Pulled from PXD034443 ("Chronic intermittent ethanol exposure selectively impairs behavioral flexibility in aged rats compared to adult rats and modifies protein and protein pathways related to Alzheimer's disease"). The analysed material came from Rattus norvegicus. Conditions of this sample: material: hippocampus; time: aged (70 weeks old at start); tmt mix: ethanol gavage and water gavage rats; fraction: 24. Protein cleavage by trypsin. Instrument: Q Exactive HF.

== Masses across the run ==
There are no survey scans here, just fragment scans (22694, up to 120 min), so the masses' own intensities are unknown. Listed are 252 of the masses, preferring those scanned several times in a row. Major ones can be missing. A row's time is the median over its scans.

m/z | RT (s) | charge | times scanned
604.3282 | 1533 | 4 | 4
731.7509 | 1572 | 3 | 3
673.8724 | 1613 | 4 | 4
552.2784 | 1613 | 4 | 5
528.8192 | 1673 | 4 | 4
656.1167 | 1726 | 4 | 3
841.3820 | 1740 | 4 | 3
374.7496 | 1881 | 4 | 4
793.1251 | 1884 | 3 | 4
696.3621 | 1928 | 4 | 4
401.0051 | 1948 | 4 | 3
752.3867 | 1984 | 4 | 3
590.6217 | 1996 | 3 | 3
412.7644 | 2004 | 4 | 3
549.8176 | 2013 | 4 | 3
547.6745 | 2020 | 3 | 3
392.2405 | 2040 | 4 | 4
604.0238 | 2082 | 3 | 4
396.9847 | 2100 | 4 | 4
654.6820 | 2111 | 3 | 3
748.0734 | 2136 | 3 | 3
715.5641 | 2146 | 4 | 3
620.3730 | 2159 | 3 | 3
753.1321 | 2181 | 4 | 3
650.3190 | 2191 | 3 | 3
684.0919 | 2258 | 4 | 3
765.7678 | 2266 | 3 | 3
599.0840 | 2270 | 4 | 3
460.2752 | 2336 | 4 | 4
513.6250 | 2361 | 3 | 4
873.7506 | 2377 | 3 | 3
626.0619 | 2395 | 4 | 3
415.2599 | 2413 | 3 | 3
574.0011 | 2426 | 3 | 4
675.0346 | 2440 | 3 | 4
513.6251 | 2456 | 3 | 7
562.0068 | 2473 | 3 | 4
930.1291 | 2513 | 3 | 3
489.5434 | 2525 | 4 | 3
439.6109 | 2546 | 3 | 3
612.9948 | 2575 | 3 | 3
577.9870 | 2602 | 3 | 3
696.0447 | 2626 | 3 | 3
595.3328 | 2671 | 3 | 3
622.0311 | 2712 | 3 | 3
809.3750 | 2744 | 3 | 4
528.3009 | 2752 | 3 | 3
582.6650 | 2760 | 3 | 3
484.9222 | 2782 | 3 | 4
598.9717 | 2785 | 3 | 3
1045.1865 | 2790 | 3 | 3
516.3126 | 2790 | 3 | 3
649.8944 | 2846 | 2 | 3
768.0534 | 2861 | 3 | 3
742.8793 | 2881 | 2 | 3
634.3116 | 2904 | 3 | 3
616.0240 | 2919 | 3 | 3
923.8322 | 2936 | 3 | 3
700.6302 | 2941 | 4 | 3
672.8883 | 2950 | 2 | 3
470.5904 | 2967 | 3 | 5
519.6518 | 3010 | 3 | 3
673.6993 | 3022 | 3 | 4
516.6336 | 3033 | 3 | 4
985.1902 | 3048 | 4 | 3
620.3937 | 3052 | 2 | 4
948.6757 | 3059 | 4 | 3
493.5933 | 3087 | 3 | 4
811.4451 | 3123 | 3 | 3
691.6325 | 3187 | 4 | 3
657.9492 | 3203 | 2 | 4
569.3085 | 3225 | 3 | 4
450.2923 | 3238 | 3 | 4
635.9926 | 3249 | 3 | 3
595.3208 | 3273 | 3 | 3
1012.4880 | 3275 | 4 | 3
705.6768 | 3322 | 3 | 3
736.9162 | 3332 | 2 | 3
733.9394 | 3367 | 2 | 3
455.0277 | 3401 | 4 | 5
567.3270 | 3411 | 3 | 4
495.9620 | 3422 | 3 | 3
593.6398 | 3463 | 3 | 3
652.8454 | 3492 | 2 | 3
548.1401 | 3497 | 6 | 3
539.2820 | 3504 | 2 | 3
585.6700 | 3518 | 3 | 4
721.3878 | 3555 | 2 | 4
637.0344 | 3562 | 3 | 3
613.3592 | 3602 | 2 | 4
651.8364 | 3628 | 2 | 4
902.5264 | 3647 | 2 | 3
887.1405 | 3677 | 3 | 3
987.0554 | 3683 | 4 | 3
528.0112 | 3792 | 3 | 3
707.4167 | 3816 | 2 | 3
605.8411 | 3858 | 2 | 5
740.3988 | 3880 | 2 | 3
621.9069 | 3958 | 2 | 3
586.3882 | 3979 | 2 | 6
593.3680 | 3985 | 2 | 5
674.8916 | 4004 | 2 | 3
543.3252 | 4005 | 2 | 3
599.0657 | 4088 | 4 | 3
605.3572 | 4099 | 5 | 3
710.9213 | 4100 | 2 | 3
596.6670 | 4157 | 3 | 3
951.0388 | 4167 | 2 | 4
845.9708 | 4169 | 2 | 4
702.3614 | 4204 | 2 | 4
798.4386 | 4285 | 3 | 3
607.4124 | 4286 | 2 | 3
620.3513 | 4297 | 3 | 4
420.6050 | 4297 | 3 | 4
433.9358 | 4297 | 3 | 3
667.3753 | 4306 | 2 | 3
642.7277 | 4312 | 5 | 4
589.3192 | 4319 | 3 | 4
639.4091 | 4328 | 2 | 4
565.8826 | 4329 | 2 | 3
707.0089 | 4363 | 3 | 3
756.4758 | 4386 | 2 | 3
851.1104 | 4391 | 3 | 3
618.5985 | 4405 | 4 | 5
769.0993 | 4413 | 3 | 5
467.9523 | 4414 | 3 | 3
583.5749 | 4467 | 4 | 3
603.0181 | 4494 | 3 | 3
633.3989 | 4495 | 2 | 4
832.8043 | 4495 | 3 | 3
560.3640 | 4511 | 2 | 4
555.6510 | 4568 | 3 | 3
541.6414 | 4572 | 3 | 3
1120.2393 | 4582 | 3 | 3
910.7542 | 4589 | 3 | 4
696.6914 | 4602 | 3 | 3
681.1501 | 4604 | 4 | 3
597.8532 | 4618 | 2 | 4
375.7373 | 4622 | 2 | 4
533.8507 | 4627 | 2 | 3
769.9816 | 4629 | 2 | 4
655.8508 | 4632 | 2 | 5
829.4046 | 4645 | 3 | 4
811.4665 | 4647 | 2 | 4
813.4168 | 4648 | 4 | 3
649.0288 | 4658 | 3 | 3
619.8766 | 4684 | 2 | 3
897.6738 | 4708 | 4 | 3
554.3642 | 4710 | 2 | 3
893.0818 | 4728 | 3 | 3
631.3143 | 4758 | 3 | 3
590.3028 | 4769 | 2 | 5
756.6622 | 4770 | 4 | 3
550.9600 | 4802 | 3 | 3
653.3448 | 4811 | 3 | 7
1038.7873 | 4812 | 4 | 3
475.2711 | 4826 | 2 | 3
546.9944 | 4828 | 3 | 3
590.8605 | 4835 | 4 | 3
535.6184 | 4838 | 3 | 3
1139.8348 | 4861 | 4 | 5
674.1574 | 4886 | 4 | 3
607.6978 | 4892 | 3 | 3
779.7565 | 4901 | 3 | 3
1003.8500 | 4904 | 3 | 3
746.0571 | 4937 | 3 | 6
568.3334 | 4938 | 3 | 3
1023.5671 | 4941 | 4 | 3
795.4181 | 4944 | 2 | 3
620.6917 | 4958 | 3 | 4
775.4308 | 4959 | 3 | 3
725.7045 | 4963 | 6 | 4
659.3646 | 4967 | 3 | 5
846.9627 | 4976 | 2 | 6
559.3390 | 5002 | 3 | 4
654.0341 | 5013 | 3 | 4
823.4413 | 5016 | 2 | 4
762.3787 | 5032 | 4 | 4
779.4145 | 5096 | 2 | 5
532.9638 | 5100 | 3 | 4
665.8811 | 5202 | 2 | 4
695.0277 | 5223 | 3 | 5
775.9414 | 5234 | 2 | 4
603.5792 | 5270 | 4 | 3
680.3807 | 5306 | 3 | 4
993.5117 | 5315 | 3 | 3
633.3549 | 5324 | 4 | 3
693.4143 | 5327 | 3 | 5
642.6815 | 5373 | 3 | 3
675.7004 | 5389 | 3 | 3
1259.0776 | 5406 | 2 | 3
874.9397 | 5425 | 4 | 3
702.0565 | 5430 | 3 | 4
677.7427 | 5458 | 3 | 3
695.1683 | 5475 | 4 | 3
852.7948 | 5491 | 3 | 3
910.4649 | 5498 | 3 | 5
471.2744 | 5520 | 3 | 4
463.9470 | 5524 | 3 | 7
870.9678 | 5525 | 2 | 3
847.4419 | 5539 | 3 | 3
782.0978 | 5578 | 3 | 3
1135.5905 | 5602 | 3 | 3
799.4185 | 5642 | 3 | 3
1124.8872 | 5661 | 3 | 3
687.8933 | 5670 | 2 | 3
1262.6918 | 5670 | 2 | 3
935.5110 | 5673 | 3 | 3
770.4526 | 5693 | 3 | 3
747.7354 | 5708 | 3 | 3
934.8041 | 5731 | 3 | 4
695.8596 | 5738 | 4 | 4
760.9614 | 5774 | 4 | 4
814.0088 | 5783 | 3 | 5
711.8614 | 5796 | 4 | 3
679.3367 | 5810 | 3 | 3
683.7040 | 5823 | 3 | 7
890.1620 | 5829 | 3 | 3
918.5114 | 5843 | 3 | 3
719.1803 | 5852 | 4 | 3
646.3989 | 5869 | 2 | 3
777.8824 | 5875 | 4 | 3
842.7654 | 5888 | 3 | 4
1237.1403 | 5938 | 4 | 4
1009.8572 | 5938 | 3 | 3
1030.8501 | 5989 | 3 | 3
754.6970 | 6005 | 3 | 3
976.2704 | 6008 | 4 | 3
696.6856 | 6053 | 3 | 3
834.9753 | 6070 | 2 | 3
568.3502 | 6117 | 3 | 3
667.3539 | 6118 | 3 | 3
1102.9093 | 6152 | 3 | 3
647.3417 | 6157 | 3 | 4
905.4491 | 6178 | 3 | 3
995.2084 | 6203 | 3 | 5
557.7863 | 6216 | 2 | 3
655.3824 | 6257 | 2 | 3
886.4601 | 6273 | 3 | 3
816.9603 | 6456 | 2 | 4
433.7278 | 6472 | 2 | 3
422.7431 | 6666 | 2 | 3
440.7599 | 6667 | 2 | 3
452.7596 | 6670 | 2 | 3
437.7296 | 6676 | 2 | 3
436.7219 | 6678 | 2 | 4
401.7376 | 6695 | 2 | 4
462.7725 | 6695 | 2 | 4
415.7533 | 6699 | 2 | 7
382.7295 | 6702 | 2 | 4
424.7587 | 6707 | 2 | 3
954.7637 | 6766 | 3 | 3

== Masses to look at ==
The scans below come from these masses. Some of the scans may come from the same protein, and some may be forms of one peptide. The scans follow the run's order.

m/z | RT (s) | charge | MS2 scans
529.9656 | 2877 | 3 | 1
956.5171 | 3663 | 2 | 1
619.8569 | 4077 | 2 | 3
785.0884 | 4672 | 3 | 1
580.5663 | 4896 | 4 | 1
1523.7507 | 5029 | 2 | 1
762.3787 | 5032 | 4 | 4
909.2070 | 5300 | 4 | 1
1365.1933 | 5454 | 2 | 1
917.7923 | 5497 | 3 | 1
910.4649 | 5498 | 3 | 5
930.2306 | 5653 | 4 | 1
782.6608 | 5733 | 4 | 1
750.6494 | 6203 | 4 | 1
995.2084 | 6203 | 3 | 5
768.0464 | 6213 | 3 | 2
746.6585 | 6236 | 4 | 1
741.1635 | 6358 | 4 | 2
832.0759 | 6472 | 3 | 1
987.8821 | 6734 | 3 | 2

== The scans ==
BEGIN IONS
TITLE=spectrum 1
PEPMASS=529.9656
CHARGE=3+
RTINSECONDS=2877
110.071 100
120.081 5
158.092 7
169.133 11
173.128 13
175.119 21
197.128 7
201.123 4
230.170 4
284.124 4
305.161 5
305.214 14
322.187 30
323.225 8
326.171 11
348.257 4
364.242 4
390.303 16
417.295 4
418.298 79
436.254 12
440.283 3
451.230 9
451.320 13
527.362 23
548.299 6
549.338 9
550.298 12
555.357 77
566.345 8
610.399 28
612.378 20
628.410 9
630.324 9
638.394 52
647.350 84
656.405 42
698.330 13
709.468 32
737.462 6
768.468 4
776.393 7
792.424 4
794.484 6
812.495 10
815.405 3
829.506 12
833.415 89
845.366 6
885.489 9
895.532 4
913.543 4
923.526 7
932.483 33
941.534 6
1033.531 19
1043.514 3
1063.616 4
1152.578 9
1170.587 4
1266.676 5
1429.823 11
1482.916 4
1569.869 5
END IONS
Proposed peptides:
1) [+304.2071]-LHTVGEPVEFR - confident
Source protein: Immunoglobulin superfamily member 3 (Igsf3, A0A8I6AJX2)
Assignments: 110.071 is immonium H | 833.415 is y7 | 647.350 is y5 | 418.298 is b1 | 555.357 is b2 | 638.394 is b3-H2O | 656.405 is b3 | 932.483 is y8 | 322.187 is y2 | 527.362 is a2 | 175.119 is y1 | 1033.531 is y9 | 390.303 is a1 | 305.214 is intact tag | 173.128 is int. TV-CO | 550.298 is y4 | 169.133 is int. PV-CO | 326.171 is int. EPV | 812.495 is b5 | 1152.578 is y10-H2O | 451.230 is y3 | 628.410 is a3 | 630.324 is y5-NH3 | 923.526 is b6-H2O | 158.092 is y1-NH3 | 197.128 is int. PV | 776.393 is y6 | 737.462 is b4-H2O | 941.534 is b6 | 794.484 is b5-H2O | 120.081 is immonium F | 305.161 is y2-NH3 | 1170.587 is y10 | 913.543 is a6 | 201.123 is int. TV | 284.124 is int. GEP | 815.405 is y7-H2O

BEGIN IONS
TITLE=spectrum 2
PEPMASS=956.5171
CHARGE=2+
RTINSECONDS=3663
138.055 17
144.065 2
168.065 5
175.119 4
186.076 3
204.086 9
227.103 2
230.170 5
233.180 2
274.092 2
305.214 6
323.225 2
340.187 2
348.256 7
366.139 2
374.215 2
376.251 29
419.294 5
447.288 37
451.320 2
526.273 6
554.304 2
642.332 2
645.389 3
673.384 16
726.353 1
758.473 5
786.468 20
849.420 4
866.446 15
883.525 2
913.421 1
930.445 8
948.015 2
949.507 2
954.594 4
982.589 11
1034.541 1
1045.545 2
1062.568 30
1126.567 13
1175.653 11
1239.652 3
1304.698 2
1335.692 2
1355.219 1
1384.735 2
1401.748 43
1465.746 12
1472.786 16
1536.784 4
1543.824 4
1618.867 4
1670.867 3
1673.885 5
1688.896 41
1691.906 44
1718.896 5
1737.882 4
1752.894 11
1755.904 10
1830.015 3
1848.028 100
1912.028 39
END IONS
Proposed peptides:
1) [+304.2071]-AAPELPVPTGGPM[+15.9949]AGAR - probable
2) [+304.2071]-AAPELPVP[+15.9949]TGGPMAGAR - unlikely
3) [+304.2071]-AAPELPVPTGGP[+15.9949]MAGAR - unlikely
Too few site-determining ions to place the modification firmly.
Source protein: V-type proton ATPase subunit B, brain isoform (Atp6v1b2, P62815)
Assignments (first sequence): 1401.748 is y15-CH4SO | 1912.028 is precursor | 447.288 is b2 | 1062.568 is y12-CH4SO | 376.251 is b1 | 786.468 is b5 | 673.384 is b4 | 1472.786 is y16-CH4SO | 866.446 is y10-CH4SO | 1126.567 is y12 | 1465.746 is y15 | 982.589 is b7 | 1175.653 is y13-CH4SO | 930.445 is y10 | 348.256 is a1 | 305.214 is intact tag | 758.473 is a5 | 419.294 is a2 | 954.594 is a7 | 1536.784 is y16 | 175.119 is y1 | 1239.652 is y13 | 645.389 is a4 | 374.215 is y4 | 1304.698 is y14-CH4SO | 340.187 is int. PEL | 883.525 is b6 | 554.304 is y6-CH4SO | 913.421 is y10-NH3

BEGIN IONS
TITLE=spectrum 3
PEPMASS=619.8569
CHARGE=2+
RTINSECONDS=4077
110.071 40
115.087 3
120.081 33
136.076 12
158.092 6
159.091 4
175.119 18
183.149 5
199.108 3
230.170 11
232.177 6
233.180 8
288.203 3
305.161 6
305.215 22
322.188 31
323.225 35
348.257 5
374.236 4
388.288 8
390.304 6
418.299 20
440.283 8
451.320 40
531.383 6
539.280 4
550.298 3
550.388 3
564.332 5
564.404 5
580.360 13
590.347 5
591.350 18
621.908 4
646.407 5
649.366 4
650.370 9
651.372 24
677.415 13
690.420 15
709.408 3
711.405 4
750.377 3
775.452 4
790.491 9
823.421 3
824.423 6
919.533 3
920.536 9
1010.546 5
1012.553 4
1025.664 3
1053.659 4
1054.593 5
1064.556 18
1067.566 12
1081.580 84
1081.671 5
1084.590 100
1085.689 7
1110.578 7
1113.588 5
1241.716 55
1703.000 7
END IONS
Proposed peptides:
1) [+304.2071]-IGDVVEFR - confident
Source protein: NADH-cytochrome b5 reductase 1 (Cyb5r1, Q5EB81)
Assignments: 120.081 is immonium F | 322.188 is y2 | 305.215 is intact tag | 418.299 is b1 | 175.119 is y1 | 158.092 is y1-NH3 | 390.304 is a1 | 305.161 is y2-NH3 | 590.347 is b3 | 649.366 is y5 | 550.298 is y4

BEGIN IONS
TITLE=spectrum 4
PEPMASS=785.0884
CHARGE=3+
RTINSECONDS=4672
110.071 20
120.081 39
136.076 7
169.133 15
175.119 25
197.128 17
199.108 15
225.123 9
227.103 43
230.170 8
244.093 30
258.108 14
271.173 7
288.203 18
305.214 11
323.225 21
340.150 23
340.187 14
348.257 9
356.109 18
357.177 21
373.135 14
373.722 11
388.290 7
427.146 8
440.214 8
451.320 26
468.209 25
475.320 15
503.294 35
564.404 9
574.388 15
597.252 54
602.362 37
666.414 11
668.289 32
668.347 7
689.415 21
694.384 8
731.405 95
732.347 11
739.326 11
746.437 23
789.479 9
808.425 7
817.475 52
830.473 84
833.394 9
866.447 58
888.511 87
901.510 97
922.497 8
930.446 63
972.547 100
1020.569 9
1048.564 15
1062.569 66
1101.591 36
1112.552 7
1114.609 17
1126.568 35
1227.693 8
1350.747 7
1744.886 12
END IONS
Compared with scan 2, the neutral mass is about 441.22 Da heavier. The peaks in common include that scan's y1, y10 and y12. Shifted by that mass: scan 2's b1 to 817.475 (b6 here), b2 to 888.511 (b7 here), b4 to 1114.609 (b9 here), b5 to 1227.693 (b10 here).
Proposed peptides:
1) [+304.2071]-GIVN[+0.9840]GAAPELPVPTGGPM[+15.9949]AGAR - probable
2) [+304.2071]-GIVN[+0.9840]GAAPELPVPTGGP[+15.9949]MAGAR - unlikely
Too few site-determining ions to place the modification firmly.
Source protein: V-type proton ATPase subunit B, brain isoform (Atp6v1b2, P62815)
Assignments (first sequence): 888.511 is b7 | 1062.569 is y12-CH4SO | 930.446 is y10 | 866.447 is y10-CH4SO | 817.475 is b6 | 1126.568 is y12 | 244.093 is int. N[+0.9840]GA | 175.119 is y1 | 746.437 is b5 | 689.415 is b4 | 1114.609 is b9 | 574.388 is b3 | 475.320 is b2 | 340.187 is int. PEL | 305.214 is intact tag | 732.347 is y8 | 833.394 is y9 | 789.479 is a6 | 1227.693 is b10 | 668.347 is y8-CH4SO

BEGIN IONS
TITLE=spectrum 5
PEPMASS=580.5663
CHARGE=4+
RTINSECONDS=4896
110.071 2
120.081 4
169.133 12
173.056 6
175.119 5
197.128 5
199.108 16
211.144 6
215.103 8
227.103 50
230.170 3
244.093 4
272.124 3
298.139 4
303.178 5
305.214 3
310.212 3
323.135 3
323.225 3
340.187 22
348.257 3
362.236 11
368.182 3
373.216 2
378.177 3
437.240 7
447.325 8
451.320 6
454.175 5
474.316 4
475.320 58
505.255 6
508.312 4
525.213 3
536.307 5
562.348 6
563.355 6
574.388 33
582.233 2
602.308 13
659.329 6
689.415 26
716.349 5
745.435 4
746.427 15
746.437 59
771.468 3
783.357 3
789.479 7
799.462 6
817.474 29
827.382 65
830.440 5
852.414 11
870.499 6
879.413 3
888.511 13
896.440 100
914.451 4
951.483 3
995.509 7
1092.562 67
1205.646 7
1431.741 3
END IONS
Compared with scan 4, this peptide measures about 34.01 Da lighter. Shared peaks include scan 4's b2, b3 and y1.
Proposed peptides:
1) [+304.2071]-GIVN[-17.0265]GAAPELPVPTGGPMAGAR - likely
Source protein: V-type proton ATPase subunit B, brain isoform (Atp6v1b2, P62815), if the peptide is right
Assignments: 896.440 is y10-H2O | 1092.562 is y12-H2O | 475.320 is b2 | 227.103 is int. PE | 574.388 is b3 | 340.187 is int. PEL | 199.108 is int. PT | 602.308 is y6 | 169.133 is int. PV-CO | 362.236 is b1 | 447.325 is a2 | 1205.646 is y13-H2O | 995.509 is y11-H2O | 437.240 is int. PELP | 505.255 is y5 | 870.499 is b7 | 799.462 is b6 | 659.329 is y7 | 211.144 is int. LP | 197.128 is int. PV | 536.307 is int. PELPV | 303.178 is y3 | 175.119 is y1 | 716.349 is y8 | 298.139 is int. APE | 914.451 is y10 | 1431.741 is y15-H2O | 305.214 is intact tag | 310.212 is int. LPV | 771.468 is a6

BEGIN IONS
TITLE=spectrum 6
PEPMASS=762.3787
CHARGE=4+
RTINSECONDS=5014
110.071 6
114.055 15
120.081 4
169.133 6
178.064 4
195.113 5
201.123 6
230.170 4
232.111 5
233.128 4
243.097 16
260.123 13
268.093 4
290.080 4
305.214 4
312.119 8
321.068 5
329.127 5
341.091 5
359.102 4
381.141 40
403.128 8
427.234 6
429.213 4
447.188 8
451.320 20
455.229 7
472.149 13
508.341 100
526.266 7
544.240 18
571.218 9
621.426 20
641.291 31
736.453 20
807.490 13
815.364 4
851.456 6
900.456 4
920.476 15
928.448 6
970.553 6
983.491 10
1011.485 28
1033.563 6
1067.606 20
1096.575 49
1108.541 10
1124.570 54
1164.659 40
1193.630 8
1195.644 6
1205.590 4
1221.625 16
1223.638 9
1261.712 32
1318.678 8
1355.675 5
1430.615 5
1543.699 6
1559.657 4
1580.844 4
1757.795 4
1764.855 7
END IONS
Proposed peptides:
1) [+42.0106]-AEC[+57.0215]C[+57.0215]VPVC[+57.0215]QRPIC[+57.0215]IPPPYADLGK[+304.2071] - confident
Source protein: Non-selective voltage-gated ion channel VDAC2 (Vdac2, P81155)
Assignments: 508.341 is y2 | 1164.659 is y8 | 1261.712 is y9 | 641.291 is int. PPPYAD | 621.426 is y3 | 736.453 is y4 | 451.320 is y1 | 1067.606 is y7 | 544.240 is int. PPYAD | 243.097 is b2 | 114.055 is b1 | 807.490 is y5 | 403.128 is b3 | 447.188 is int. PYAD | 455.229 is int. PPPY | 526.266 is int. PPPYA | 970.553 is y6 | 305.214 is intact tag | 429.213 is int. PPYA

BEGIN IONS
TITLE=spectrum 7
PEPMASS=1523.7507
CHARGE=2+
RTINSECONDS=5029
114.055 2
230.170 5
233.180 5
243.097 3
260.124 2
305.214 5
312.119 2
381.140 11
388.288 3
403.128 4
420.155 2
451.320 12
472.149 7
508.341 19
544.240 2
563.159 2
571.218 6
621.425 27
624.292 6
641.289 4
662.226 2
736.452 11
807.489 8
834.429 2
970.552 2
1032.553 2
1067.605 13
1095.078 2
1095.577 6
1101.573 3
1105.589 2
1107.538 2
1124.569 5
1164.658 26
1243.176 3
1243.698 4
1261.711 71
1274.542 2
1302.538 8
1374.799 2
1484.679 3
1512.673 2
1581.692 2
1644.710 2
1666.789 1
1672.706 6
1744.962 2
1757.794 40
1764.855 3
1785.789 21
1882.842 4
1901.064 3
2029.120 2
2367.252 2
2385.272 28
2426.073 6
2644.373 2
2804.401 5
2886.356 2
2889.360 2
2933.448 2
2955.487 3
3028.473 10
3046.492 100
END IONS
The same neutral mass as scan 6, in a different charge state and at about the same time. The peaks in common include scan 6's y2, y3, y4, y5, y6, y7, y8 and y9.
Proposed peptides:
1) [+42.0106]-AEC[+57.0215]C[+57.0215]VPVC[+57.0215]QRPIC[+57.0215]IPPPYADLGK[+304.2071] - confident
Source protein: Non-selective voltage-gated ion channel VDAC2 (Vdac2, P81155)
Assignments: 3046.492 is precursor | 1261.711 is y9 | 1757.794 is a14 | 2385.272 is y18 | 621.425 is y3 | 1164.658 is y8 | 1785.789 is b14 | 508.341 is y2 | 1067.605 is y7 | 451.320 is y1 | 736.452 is y4 | 807.489 is y5 | 1302.538 is b10 | 2426.073 is b20 | 1672.706 is b13 | 305.214 is intact tag | 2804.401 is y21 | 1243.698 is y9-H2O | 641.289 is int. PPPYAD | 1882.842 is b15 | 403.128 is b3 | 1484.679 is a12 | 1901.064 is y14 | 243.097 is b2 | 2933.448 is y22 | 1644.710 is a13 | 1512.673 is b12 | 1744.962 is y13 | 2644.373 is y20 | 1374.799 is y10 | 1274.542 is a10 | 2367.252 is y18-H2O | 544.240 is int. PPYAD | 563.159 is b4 | 1095.078 is y16^2+ | 2029.120 is y15 | 970.552 is y6 | 114.055 is b1 | 662.226 is b5

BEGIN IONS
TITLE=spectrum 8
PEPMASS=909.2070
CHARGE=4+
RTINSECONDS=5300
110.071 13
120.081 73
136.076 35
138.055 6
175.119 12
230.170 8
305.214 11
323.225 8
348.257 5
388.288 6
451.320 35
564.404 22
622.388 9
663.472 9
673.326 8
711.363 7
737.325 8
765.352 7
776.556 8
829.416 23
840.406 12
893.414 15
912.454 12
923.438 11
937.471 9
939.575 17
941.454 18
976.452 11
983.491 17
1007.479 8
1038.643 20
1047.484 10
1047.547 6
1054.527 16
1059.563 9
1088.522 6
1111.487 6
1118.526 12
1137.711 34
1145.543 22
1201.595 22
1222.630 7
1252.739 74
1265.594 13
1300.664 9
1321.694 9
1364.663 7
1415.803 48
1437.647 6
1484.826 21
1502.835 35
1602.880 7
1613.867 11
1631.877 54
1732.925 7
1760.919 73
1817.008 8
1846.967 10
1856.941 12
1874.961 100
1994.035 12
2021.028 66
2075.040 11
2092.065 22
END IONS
Proposed peptides:
1) [+304.2071]-SK[+304.2071]DVVDYSEENFAIVFAAM[+15.9949]GVNM[+15.9949]ETAR - confident
Source protein: V-type proton ATPase subunit B, brain isoform (Atp6v1b2, P62815)
Assignments: 1874.961 is b11 | 1252.739 is b6 | 1760.919 is b10 | 120.081 is immonium F | 1631.877 is b9 | 1415.803 is b7 | 1502.835 is b8 | 136.076 is immonium Y | 1137.711 is b5 | 829.416 is y8-CH4SO | 1484.826 is b8-H2O | 1038.643 is b4 | 939.575 is b3 | 893.414 is y8 | 1265.594 is y12-CH4SO | 1856.941 is b11-H2O | 175.119 is y1 | 1118.526 is y11-CH4SO | 2075.040 is b13-H2O | 1613.867 is b9-H2O | 305.214 is intact tag | 976.452 is y9-CH4SO | 1047.484 is y10-CH4SO | 1846.967 is a11 | 737.325 is y6 | 673.326 is y6-CH4SO | 1364.663 is y13-CH4SO | 1732.925 is a10 | 1111.487 is y10

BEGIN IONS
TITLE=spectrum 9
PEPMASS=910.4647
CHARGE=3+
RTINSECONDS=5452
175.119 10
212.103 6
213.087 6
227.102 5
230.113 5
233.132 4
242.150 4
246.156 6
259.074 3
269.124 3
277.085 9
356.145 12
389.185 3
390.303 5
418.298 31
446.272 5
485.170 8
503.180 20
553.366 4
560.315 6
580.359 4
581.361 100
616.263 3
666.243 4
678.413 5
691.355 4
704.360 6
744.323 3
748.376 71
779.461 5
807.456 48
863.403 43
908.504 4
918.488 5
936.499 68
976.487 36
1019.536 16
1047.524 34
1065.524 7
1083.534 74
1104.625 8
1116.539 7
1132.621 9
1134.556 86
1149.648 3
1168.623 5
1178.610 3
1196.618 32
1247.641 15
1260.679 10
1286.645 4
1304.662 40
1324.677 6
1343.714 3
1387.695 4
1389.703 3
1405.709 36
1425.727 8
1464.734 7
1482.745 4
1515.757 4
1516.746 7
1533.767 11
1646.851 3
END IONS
Proposed peptides:
1) [+304.2071]-IYPEEM[+15.9949]IQTGISAIDGMNSIAR - confident
Source protein: V-type proton ATPase subunit B, brain isoform (Atp6v1b2, P62815)
Assignments: 581.361 is b2 | 1134.556 is y11 | 1083.534 is b6 | 748.376 is y7 | 936.499 is b5 | 807.456 is b4 | 863.403 is y8 | 1304.662 is y13 | 976.487 is y9 | 1405.709 is y14 | 1047.524 is y10 | 1196.618 is b7 | 418.298 is b1 | 503.180 is int. PEEM[+15.9949] | 1019.536 is b6-CH4SO | 1247.641 is y12 | 356.145 is int. PEE | 1533.767 is y15 | 175.119 is y1 | 1260.679 is b8-CH4SO | 277.085 is int. EM[+15.9949] | 1132.621 is b7-CH4SO | 1425.727 is b9 | 1065.524 is b6-H2O | 1516.746 is y15-NH3 | 1464.734 is b10-H2O | 1116.539 is y11-H2O | 560.315 is y5 | 1324.677 is b8 | 212.103 is int. QT-H2O | 246.156 is y2 | 227.102 is int. PE | 230.113 is int. QT | 678.413 is b3 | 1168.623 is a7 | 390.303 is a1 | 918.488 is b5-H2O | 779.461 is a4 | 446.272 is y4 | 1515.757 is y15-H2O | 908.504 is a5 | 1387.695 is y14-H2O | 242.150 is int. IQ | 553.366 is a2 | 1286.645 is y13-H2O | 1482.745 is b10 | 691.355 is y6 | 259.074 is int. EM[+15.9949]-H2O | 389.185 is int. M[+15.9949]IQ | 1646.851 is y16 | 1178.610 is b7-H2O | 744.323 is int. PEEM[+15.9949]IQ | 616.263 is int. PEEM[+15.9949]I

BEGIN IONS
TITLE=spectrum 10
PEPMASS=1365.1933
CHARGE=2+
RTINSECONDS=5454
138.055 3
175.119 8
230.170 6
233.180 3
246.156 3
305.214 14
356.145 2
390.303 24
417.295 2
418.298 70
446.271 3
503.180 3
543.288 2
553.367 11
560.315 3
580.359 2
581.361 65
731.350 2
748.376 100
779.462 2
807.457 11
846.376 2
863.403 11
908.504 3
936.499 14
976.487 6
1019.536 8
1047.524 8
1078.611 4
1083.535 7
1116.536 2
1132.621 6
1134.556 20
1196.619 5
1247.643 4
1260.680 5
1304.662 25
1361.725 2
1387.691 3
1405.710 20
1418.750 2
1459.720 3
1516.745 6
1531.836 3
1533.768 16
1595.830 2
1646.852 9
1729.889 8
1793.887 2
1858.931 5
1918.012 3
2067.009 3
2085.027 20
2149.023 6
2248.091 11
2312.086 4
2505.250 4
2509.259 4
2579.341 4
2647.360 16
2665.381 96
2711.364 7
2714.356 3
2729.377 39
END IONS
Same neutral mass as scan 9, in a different charge state and at about the same time. Recurring here: that scan's y9, y10, y11, y12, y13, y14, y15 and y16.
Proposed peptides:
1) [+304.2071]-IYPEEM[+15.9949]IQTGISAIDGMNSIAR - confident
Source protein: V-type proton ATPase subunit B, brain isoform (Atp6v1b2, P62815)
Assignments: 748.376 is y7 | 418.298 is b1 | 581.361 is b2 | 2729.377 is precursor | 1304.662 is y13 | 390.303 is a1 | 1405.710 is y14 | 2085.027 is y20-CH4SO | 1134.556 is y11 | 1533.768 is y15 | 936.499 is b5 | 305.214 is intact tag | 863.403 is y8 | 553.367 is a2 | 807.457 is b4 | 2248.091 is y21-CH4SO | 1646.852 is y16 | 1047.524 is y10 | 1729.889 is y17-CH4SO | 1019.536 is b6-CH4SO | 175.119 is y1 | 1083.535 is b6 | 1132.621 is b7-CH4SO | 976.487 is y9 | 2149.023 is y20 | 1516.745 is y15-NH3 | 1260.680 is b8-CH4SO | 1858.931 is y18-CH4SO | 1196.619 is b7 | 1247.643 is y12 | 2312.086 is y21 | 908.504 is a5 | 560.315 is y5 | 1387.691 is y14-H2O | 1918.012 is b15-CH4SO | 446.271 is y4 | 1531.836 is b11-CH4SO | 503.180 is int. PEEM[+15.9949] | 246.156 is y2 | 779.462 is a4 | 1116.536 is y11-H2O | 1361.725 is b9-CH4SO | 731.350 is y7-NH3 | 356.145 is int. PEE | 1418.750 is b10-CH4SO | 1595.830 is b11 | 846.376 is y8-NH3 | 543.288 is y5-NH3 | 1793.887 is y17

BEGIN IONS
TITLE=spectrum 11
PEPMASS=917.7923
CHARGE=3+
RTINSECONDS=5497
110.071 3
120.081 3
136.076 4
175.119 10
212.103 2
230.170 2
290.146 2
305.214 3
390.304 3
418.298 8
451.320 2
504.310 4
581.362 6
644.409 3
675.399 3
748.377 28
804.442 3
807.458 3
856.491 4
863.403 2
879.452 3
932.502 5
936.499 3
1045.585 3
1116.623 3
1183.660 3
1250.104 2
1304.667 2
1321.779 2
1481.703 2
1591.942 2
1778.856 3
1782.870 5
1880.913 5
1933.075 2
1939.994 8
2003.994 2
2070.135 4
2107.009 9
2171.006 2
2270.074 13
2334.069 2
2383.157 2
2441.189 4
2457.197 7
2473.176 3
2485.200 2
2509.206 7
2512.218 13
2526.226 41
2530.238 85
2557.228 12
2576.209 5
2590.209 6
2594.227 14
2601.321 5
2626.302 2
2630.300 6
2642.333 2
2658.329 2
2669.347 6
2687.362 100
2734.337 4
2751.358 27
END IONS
Proposed peptides:
1) [+304.2071]-IYPEEM[+15.9949]IQTGISAIDGMNSIAR plus a sodium ion in place of a proton (+21.982 Da), site not determined - possible
Source protein: V-type proton ATPase subunit B, brain isoform (Atp6v1b2, P62815), if the peptide is right
Assignments: 748.377 is y7 | 2751.358 is precursor | 2270.074 is y21-CH4SO | 175.119 is y1 | 2107.009 is y20-CH4SO | 1939.994 is b15-CH4SO | 418.298 is b1 | 581.362 is b2 | 1880.913 is y18-CH4SO | 136.076 is immonium Y | 305.214 is intact tag | 390.304 is a1 | 807.458 is b4 | 1304.667 is y13 | 2334.069 is y21 | 2003.994 is b15 | 863.403 is y8 | 2171.006 is y20

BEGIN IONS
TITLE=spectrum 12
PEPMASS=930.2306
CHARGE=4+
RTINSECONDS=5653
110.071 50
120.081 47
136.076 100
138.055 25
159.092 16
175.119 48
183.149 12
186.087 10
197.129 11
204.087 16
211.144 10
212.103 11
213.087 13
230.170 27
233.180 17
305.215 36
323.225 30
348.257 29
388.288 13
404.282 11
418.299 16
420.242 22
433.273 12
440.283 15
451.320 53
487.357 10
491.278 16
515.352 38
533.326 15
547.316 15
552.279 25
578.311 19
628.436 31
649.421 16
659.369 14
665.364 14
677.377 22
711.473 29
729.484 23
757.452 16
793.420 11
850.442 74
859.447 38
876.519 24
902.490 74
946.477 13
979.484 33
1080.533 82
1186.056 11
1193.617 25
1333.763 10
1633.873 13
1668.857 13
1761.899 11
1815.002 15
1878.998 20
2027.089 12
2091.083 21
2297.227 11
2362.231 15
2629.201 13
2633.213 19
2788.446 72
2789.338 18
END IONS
Proposed peptides:
1) [+304.2071]-PILTM[+15.9949]PNDDITHPIPDLTGYITEGQIYVDR - confident
Source protein: V-type proton ATPase subunit B, brain isoform (Atp6v1b2, P62815)
Assignments: 136.076 is immonium Y | 1080.533 is y9 | 850.442 is y7 | 110.071 is immonium H | 175.119 is y1 | 515.352 is b2 | 305.215 is intact tag | 979.484 is y8 | 628.436 is b3 | 711.473 is b4-H2O | 552.279 is y4 | 1193.617 is y10 | 876.519 is b5 | 729.484 is b4 | 2091.083 is b16 | 1878.998 is b14 | 2362.231 is b19 | 1815.002 is b14-CH4SO | 665.364 is y5 | 213.087 is int. PD | 1668.857 is b12 | 183.149 is int. PI-CO | 2027.089 is b16-CH4SO | 212.103 is int. PN | 793.420 is y6 | 487.357 is a2 | 186.087 is int. GQ | 211.144 is int. PI

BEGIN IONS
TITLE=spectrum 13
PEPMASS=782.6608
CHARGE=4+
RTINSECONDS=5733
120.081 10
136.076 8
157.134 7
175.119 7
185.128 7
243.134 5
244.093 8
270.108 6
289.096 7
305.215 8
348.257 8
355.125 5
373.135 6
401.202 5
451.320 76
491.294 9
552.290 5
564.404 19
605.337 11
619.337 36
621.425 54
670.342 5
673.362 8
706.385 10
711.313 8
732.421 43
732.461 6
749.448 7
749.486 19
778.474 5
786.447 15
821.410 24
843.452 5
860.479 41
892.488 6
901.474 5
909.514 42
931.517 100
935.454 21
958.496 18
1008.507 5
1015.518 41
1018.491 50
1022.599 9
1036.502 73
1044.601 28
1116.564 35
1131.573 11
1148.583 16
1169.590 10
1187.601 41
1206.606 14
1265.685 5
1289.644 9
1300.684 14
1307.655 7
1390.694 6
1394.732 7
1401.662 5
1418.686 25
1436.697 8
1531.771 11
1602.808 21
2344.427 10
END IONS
Proposed peptides:
1) [+304.2071]-WNTDNTLGTEIAIEDQIC[+57.0215]QGLK[+304.2071] - confident
Source protein: Non-selective voltage-gated ion channel VDAC2 (Vdac2, P81155)
Assignments: 451.320 is y1 | 1036.502 is b6 | 621.425 is y3 | 1018.491 is b6-H2O | 909.514 is y5 | 1418.686 is b10-H2O | 821.410 is b4 | 935.454 is b5 | 1602.808 is b12-H2O | 564.404 is y2 | 749.486 is y4 | 1206.606 is b8 | 605.337 is b2 | 1531.771 is b11-H2O | 1131.573 is b7-H2O | 706.385 is b3 | 1289.644 is b9-H2O | 1022.599 is y6 | 491.294 is b1 | 244.093 is int. DQ | 1436.697 is b10 | 305.215 is intact tag | 185.128 is int. IA | 157.134 is int. IA-CO | 289.096 is int. C[+57.0215]Q | 1307.655 is b9 | 1394.732 is y9 | 892.488 is y5-NH3 | 732.461 is y4-NH3 | 373.135 is int. EDQ | 1265.685 is y8 | 1008.507 is a6 | 243.134 is int. EI | 355.125 is int. EDQ-H2O | 401.202 is int. LGTE

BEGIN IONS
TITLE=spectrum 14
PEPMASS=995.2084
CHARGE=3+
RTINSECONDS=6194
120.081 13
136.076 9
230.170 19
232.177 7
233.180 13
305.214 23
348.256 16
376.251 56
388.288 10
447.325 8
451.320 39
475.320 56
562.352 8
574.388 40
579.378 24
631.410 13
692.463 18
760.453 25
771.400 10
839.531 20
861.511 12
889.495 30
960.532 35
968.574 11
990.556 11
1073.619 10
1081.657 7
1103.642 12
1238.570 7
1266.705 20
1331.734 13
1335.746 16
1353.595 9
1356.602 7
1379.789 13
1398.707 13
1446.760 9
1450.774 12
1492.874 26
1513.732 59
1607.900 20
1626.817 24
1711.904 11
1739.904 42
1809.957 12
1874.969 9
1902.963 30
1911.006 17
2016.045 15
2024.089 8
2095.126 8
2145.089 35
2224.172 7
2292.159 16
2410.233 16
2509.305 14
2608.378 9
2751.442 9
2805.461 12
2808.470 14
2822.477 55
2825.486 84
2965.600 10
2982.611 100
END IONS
Proposed peptides:
1) [+304.2071]-AVVGEEALTSDDLLYLEFLQK[+304.2071] + a sodium ion in place of a proton (+21.982 Da) (site open) - probable
Source protein: V-type proton ATPase subunit B, brain isoform (Atp6v1b2, P62815)
Assignments: 1513.732 is b12 | 475.320 is b2 | 376.251 is b1 | 1739.904 is b14 | 574.388 is b3 | 451.320 is y1 | 960.532 is b7 | 2145.089 is b17 | 889.495 is b6 | 1902.963 is b15 | 760.453 is b5 | 1626.817 is b13 | 579.378 is y2 | 305.214 is intact tag | 839.531 is y4 | 692.463 is y3 | 1911.006 is y13 | 2410.233 is y18 | 348.256 is a1 | 2292.159 is b18 | 2016.045 is b16 | 2509.305 is y19 | 631.410 is b4 | 1398.707 is b11 | 120.081 is immonium F | 1809.957 is y12 | 1711.904 is a14 | 968.574 is y5 | 1073.619 is b8 | 2608.378 is y20 | 136.076 is immonium Y | 1874.969 is a15 | 2095.126 is y15 | 562.352 is y2-NH3 | 447.325 is a2 | 2024.089 is y14 | 1081.657 is y6 | 2224.172 is y16

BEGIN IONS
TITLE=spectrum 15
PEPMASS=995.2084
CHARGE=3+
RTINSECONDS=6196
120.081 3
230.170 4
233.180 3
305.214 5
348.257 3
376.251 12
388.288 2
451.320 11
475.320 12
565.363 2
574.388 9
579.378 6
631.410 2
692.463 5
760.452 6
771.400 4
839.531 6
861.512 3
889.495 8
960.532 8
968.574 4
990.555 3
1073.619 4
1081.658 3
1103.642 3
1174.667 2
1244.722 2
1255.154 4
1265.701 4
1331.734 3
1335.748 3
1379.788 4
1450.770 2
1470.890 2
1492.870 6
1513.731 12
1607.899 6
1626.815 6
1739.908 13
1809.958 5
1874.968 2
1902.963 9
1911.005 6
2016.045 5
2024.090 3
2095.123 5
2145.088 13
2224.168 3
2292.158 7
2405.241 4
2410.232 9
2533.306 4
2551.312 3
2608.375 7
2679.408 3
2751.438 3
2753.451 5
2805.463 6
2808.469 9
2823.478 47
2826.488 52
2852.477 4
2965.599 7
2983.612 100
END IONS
Same precursor as scan 14 and at about the same time. The peaks in common include scan 14's y6, y12, y13, y14, y15, y16, y18 and y20.
Proposed peptides:
1) [+304.2071]-AVVGEEALTSDDLLYLEFLQK[+304.2071] with a sodium ion in place of a proton (+21.982 Da); the site is not settled - probable
Source protein: V-type proton ATPase subunit B, brain isoform (Atp6v1b2, P62815)
Assignments: 2983.612 is precursor | 2145.088 is b17 | 1739.908 is b14 | 1513.731 is b12 | 475.320 is b2 | 376.251 is b1 | 451.320 is y1 | 1902.963 is b15 | 2410.232 is y18 | 574.388 is b3 | 889.495 is b6 | 960.532 is b7 | 2292.158 is b18 | 2608.375 is y20 | 579.378 is y2 | 839.531 is y4 | 1911.005 is y13 | 760.452 is b5 | 1626.815 is b13 | 2016.045 is b16 | 692.463 is y3 | 305.214 is intact tag | 2095.123 is y15 | 1809.958 is y12 | 2533.306 is b20 | 968.574 is y5 | 1255.154 is y19^2+ | 1073.619 is b8 | 2405.241 is b19 | 2224.168 is y16 | 120.081 is immonium F | 348.257 is a1 | 2024.090 is y14 | 1081.658 is y6 | 1244.722 is y7 | 1174.667 is b9 | 631.410 is b4 | 1470.890 is y9 | 1874.968 is a15

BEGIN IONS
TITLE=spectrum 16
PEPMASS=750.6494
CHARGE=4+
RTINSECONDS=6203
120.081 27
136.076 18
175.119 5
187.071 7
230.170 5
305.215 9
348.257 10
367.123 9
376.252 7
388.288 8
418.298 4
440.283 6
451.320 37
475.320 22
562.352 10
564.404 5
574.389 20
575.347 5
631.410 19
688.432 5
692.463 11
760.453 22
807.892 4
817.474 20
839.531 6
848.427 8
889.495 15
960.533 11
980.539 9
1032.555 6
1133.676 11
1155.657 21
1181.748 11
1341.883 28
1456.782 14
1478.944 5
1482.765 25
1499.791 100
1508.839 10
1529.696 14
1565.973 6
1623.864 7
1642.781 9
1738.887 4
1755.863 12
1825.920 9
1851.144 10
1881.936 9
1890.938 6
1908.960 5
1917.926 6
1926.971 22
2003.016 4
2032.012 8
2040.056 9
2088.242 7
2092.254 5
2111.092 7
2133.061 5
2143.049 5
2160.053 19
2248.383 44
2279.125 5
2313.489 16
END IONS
Compared with scan 14, the neutral mass is about 15.97 Da heavier. Recurring here: that scan's b3, b4, b5, b6, b7, y1, y3 and y4. Moved by the same mass: that scan's b12 to 1529.696, b13 to 1642.781, b14 to 1755.863, b16 to 2032.012, y12 to 1825.920.
Proposed peptides:
1) [+304.2071]-AVVGEEALTSDDLLYLEFLQK[+304.2071] + a calcium ion in place of two protons (+37.947 Da) (site open) - probable
Source protein: V-type proton ATPase subunit B, brain isoform (Atp6v1b2, P62815)
Assignments: 451.320 is y1 | 120.081 is immonium F | 760.453 is b5 | 475.320 is b2 | 1926.971 is y13 | 574.389 is b3 | 631.410 is b4 | 136.076 is immonium Y | 889.495 is b6 | 1529.696 is b12 | 1755.863 is b14 | 960.533 is b7 | 692.463 is y3 | 562.352 is y2-NH3 | 348.257 is a1 | 1825.920 is y12 | 305.215 is intact tag | 2040.056 is y14 | 1642.781 is b13 | 2032.012 is b16 | 1623.864 is y10 | 376.252 is b1 | 187.071 is int. GE | 2111.092 is y15 | 839.531 is y4 | 1908.960 is y13-H2O | 2143.049 is b17-H2O | 1738.887 is y11

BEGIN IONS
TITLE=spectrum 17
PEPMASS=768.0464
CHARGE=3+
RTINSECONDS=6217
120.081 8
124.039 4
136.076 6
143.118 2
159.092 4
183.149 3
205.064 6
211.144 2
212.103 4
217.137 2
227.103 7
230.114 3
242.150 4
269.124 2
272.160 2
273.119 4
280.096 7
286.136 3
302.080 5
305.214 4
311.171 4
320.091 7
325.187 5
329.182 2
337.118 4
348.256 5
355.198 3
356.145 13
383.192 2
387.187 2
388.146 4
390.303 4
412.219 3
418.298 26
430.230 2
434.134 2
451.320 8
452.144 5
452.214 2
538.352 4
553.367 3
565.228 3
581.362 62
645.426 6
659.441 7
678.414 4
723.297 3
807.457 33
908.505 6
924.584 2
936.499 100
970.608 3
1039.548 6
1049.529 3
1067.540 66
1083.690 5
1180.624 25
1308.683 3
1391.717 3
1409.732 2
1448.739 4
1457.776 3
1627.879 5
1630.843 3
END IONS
Relative to scan 10, the neutral mass is about 427.25 Da lighter. Shared peaks include that scan's b1, b2, b4 and b5.
Proposed peptides:
1) [+304.2071]-IYPEEMIQTGISAIDGM[+15.9949]N - confident
Source protein: V-type proton ATPase subunit B, brain isoform (Atp6v1b2, P62815)
Assignments: 936.499 is b5 | 1067.540 is b6 | 581.362 is b2 | 807.457 is b4 | 418.298 is b1 | 1180.624 is b7 | 356.145 is int. PEE | 280.096 is y2 | 320.091 is y3-NH3 | 227.103 is int. PE | 1039.548 is a6 | 136.076 is immonium Y | 908.505 is a5 | 205.064 is int. GM[+15.9949] | 452.144 is y4 | 305.214 is intact tag | 337.118 is y3 | 390.303 is a1 | 212.103 is int. QT-H2O | 242.150 is int. IQ | 388.146 is y4-CH4SO | 678.414 is b3 | 1448.739 is b10-H2O | 273.119 is y3-CH4SO | 1391.717 is b9-H2O | 230.114 is int. QT | 565.228 is y5 | 1308.683 is b8 | 1049.529 is b6-H2O | 723.297 is y7 | 553.367 is a2 | 434.134 is y4-H2O | 329.182 is int. GISA | 1409.732 is b9 | 272.160 is int. TGI | 387.187 is int. SAID

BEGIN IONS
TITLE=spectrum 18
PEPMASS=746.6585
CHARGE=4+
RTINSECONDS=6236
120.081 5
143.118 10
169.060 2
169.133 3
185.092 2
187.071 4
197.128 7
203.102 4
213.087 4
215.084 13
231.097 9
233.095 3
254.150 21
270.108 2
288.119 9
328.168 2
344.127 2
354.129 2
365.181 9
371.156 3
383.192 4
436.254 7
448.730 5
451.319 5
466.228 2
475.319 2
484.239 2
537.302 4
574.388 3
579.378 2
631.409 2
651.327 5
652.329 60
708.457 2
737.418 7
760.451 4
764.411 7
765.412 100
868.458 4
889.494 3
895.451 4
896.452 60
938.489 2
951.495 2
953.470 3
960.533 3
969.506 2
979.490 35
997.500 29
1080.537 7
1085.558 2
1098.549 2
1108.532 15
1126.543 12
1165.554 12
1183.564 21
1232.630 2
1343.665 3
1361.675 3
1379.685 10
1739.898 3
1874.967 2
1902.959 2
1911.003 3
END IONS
Proposed peptides:
1) [+304.2071]-AVVGEEALTSDDLLYLEFLQK[+304.2071] plus a sodium ion in place of a proton (+21.982 Da), site not determined - possible
Source protein: V-type proton ATPase subunit B, brain isoform (Atp6v1b2, P62815), if the peptide is right
Assignments: 451.319 is y1 | 120.081 is immonium F | 760.451 is b5 | 574.388 is b3 | 960.533 is b7 | 889.494 is b6 | 1911.003 is y13 | 1739.898 is b14 | 631.409 is b4 | 475.319 is b2 | 1902.959 is b15 | 1874.967 is a15 | 579.378 is y2

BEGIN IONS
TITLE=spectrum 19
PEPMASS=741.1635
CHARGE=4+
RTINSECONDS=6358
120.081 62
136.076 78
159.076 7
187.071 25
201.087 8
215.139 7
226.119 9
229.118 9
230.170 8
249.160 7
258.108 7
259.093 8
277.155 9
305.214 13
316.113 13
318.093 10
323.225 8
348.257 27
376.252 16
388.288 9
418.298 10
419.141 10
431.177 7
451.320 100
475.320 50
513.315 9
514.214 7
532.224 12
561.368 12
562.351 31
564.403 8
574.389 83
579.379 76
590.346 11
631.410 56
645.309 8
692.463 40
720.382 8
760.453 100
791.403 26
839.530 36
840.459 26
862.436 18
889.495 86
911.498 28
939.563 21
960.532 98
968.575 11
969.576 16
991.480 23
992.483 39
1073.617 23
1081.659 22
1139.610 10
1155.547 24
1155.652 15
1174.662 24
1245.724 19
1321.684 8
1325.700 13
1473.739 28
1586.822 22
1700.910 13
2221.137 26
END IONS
Against scan 14, the neutral mass is about 21.98 Da lighter. The peaks in common include scan 14's b7, b8, y1, y2, y3, y4, y5 and y6.
Proposed peptides:
1) [+304.2071]-AVVGEEALTSDDLLYLEFLQK[+304.2071] - confident
Source protein: V-type proton ATPase subunit B, brain isoform (Atp6v1b2, P62815)
Assignments: 451.320 is y1 | 760.453 is b5 | 960.532 is b7 | 889.495 is b6 | 574.389 is b3 | 136.076 is immonium Y | 579.379 is y2 | 120.081 is immonium F | 631.410 is b4 | 475.320 is b2 | 692.463 is y3 | 839.530 is y4 | 562.351 is y2-NH3 | 1473.739 is b12-H2O | 348.257 is a1 | 187.071 is int. GE | 1174.662 is b9 | 1073.617 is b8 | 1586.822 is b13-H2O | 1081.659 is y6 | 376.252 is b1 | 305.214 is intact tag | 316.113 is int. GEE | 561.368 is y2-H2O | 968.575 is y5 | 419.141 is int. TSDD | 318.093 is int. SDD | 277.155 is int. LY | 229.118 is int. DL | 259.093 is int. EE | 201.087 is int. EA | 249.160 is int. LY-CO | 159.076 is int. GE-CO | 431.177 is int. SDDL | 215.139 is int. LT

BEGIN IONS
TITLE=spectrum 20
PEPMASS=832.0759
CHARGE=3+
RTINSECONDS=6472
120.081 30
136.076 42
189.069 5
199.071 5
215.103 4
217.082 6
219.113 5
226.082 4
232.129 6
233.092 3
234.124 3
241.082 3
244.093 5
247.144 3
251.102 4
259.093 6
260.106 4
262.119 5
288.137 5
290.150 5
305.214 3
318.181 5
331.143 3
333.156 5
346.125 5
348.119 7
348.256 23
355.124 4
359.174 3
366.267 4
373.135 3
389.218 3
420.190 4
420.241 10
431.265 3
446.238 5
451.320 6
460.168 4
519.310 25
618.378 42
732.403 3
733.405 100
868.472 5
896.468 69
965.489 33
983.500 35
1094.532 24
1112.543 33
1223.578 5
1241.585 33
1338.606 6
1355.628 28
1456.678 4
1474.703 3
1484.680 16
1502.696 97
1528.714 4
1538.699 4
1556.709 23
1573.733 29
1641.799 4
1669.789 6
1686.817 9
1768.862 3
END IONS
Proposed peptides:
1) [+304.2071]-DVVDYSEENFAIVFAAMGVN - confident
Source protein: V-type proton ATPase subunit B, brain isoform (Atp6v1b2, P62815)
Assignments: 733.405 is b4 | 1502.696 is b10 | 896.468 is b5 | 618.378 is b3 | 136.076 is immonium Y | 983.500 is b6 | 965.489 is b6-H2O | 1241.585 is b8 | 1112.543 is b7 | 120.081 is immonium F | 1573.733 is b11 | 1355.628 is b9 | 519.310 is b2 | 1094.532 is b7-H2O | 1556.709 is b11-NH3 | 1484.680 is b10-H2O | 420.241 is b1 | 1686.817 is b12 | 232.129 is y2 | 1338.606 is b9-NH3 | 217.082 is int. SE | 259.093 is int. EE | 1669.789 is b12-NH3 | 446.238 is int. NFAI | 189.069 is int. MG | 244.093 is int. EN | 333.156 is int. NFA | 290.150 is int. FAA | 199.071 is int. SE-H2O | 868.472 is a5 | 219.113 is int. FA | 318.181 is int. VFA | 346.125 is int. SEE | 262.119 is int. NF | 1223.578 is b8-H2O | 288.137 is int. MGV | 420.190 is y4 | 251.102 is int. YS | 355.124 is int. EEN-H2O | 260.106 is int. AMG | 226.082 is int. EN-H2O | 215.103 is y2-NH3 | 460.168 is int. SEEN | 431.265 is int. FAIV | 241.082 is int. EE-H2O | 389.218 is int. VFAA | 1474.703 is a10 | 373.135 is int. EEN | 1768.862 is b13-NH3 | 247.144 is int. VF | 233.092 is int. YS-H2O | 234.124 is int. NF-CO | 305.214 is intact tag | 331.143 is int. AAMG | 359.174 is int. AMGV

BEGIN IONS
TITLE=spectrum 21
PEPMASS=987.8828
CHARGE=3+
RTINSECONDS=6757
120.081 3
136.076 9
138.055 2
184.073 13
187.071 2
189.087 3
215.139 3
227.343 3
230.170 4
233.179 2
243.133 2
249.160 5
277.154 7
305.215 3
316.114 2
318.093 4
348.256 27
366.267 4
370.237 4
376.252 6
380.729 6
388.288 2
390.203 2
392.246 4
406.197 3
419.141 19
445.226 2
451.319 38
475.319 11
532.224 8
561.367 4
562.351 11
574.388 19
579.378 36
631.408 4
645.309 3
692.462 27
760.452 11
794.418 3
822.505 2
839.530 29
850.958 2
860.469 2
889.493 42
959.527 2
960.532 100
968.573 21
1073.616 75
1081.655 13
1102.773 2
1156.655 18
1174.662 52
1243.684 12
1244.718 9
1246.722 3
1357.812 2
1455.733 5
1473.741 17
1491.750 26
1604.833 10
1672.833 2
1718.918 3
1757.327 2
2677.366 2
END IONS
The same neutral mass as scan 19, in a different charge state, but 7 min later. The peaks in common include scan 19's b8, b9, y1, y2, y3, y4, y5 and y6.
Proposed peptides:
1) [+304.2071]-AVVGEEALTSDDLLYLEFLQK[+304.2071] - confident
Source protein: V-type proton ATPase subunit B, brain isoform (Atp6v1b2, P62815)
Assignments: 960.532 is b7 | 1073.616 is b8 | 1174.662 is b9 | 889.493 is b6 | 451.319 is y1 | 579.378 is y2 | 839.530 is y4 | 348.256 is a1 | 692.462 is y3 | 1491.750 is b12 | 968.573 is y5 | 419.141 is int. TSDD | 574.388 is b3 | 1156.655 is b9-H2O | 1473.741 is b12-H2O | 1081.655 is y6 | 1243.684 is b10-H2O | 760.452 is b5 | 562.351 is y2-NH3 | 475.319 is b2 | 1604.833 is b13 | 1244.718 is y7 | 136.076 is immonium Y | 277.154 is int. LY | 376.252 is b1 | 249.160 is int. LY-CO | 318.093 is int. SDD | 561.367 is y2-H2O | 631.408 is b4 | 189.087 is int. TS | 215.139 is int. LT | 406.197 is int. YLE | 305.215 is intact tag | 120.081 is immonium F | 243.133 is int. LE | 822.505 is y4-NH3 | 1357.812 is y8 | 390.203 is int. LEF | 187.071 is int. GE | 316.114 is int. GEE

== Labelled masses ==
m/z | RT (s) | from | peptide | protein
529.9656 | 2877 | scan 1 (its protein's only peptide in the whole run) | [+304.2071]-LHTVGEPVEFR | Igsf3 (rests on one peptide)
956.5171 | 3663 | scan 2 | [+304.2071]-AAPELPVPTGGPM[+15.9949]AGAR (site uncertain) | Atp6v1b2
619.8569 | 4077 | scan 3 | [+304.2071]-IGDVVEFR | Cyb5r1
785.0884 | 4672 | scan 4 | [+304.2071]-GIVN[+0.9840]GAAPELPVPTGGPM[+15.9949]AGAR (site uncertain) | Atp6v1b2
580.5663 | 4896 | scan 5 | [+304.2071]-GIVN[-17.0265]GAAPELPVPTGGPMAGAR (uncertain) | Atp6v1b2, if the peptide is right
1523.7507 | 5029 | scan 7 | [+42.0106]-AEC[+57.0215]C[+57.0215]VPVC[+57.0215]QRPIC[+57.0215]IPPPYADLGK[+304.2071] | Vdac2
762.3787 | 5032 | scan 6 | [+42.0106]-AEC[+57.0215]C[+57.0215]VPVC[+57.0215]QRPIC[+57.0215]IPPPYADLGK[+304.2071] | Vdac2
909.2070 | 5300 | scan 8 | [+304.2071]-SK[+304.2071]DVVDYSEENFAIVFAAM[+15.9949]GVNM[+15.9949]ETAR | Atp6v1b2
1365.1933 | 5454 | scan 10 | [+304.2071]-IYPEEM[+15.9949]IQTGISAIDGMNSIAR | Atp6v1b2
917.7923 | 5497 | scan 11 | [+304.2071]-IYPEEM[+15.9949]IQTGISAIDGMNSIAR, carrying a sodium ion in place of a proton (+21.982 Da) at an undetermined site (only a guess) | Atp6v1b2, if the peptide is right
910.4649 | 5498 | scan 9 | [+304.2071]-IYPEEM[+15.9949]IQTGISAIDGMNSIAR | Atp6v1b2
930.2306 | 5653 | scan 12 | [+304.2071]-PILTM[+15.9949]PNDDITHPIPDLTGYITEGQIYVDR | Atp6v1b2
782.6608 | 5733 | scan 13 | [+304.2071]-WNTDNTLGTEIAIEDQIC[+57.0215]QGLK[+304.2071] | Vdac2
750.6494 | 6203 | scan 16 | [+304.2071]-AVVGEEALTSDDLLYLEFLQK[+304.2071] + a calcium ion in place of two protons (+37.947 Da) (site open) | Atp6v1b2
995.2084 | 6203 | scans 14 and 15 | [+304.2071]-AVVGEEALTSDDLLYLEFLQK[+304.2071] and a sodium ion in place of a proton (+21.982 Da), position not fixed by the fragments | Atp6v1b2
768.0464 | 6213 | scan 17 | [+304.2071]-IYPEEMIQTGISAIDGM[+15.9949]N | Atp6v1b2
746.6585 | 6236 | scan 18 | [+304.2071]-AVVGEEALTSDDLLYLEFLQK[+304.2071] and a sodium ion in place of a proton (+21.982 Da), position not fixed by the fragments (only a guess) | Atp6v1b2, if the peptide is right
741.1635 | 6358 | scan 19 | [+304.2071]-AVVGEEALTSDDLLYLEFLQK[+304.2071] | Atp6v1b2
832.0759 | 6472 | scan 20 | [+304.2071]-DVVDYSEENFAIVFAAMGVN | Atp6v1b2
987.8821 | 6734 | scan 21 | [+304.2071]-AVVGEEALTSDDLLYLEFLQK[+304.2071] | Atp6v1b2

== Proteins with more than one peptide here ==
- Scans 2, 4, 8, 9, 10, 12, 14, 15, 16, 17, 19, 20 and 21: 8 peptides of V-type proton ATPase subunit B, brain isoform (Atp6v1b2, P62815). These scans cover residues 8-29, 164-185, 216-242, 352-381 and 437-457 of its 511 residues. Scans 5, 11 and 18 may belong here too.
- Scans 6, 7 and 13: 2 peptides of Non-selective voltage-gated ion channel VDAC2 (Vdac2, P81155). These scans cover residues 2-24 and 87-108 of its 295 residues.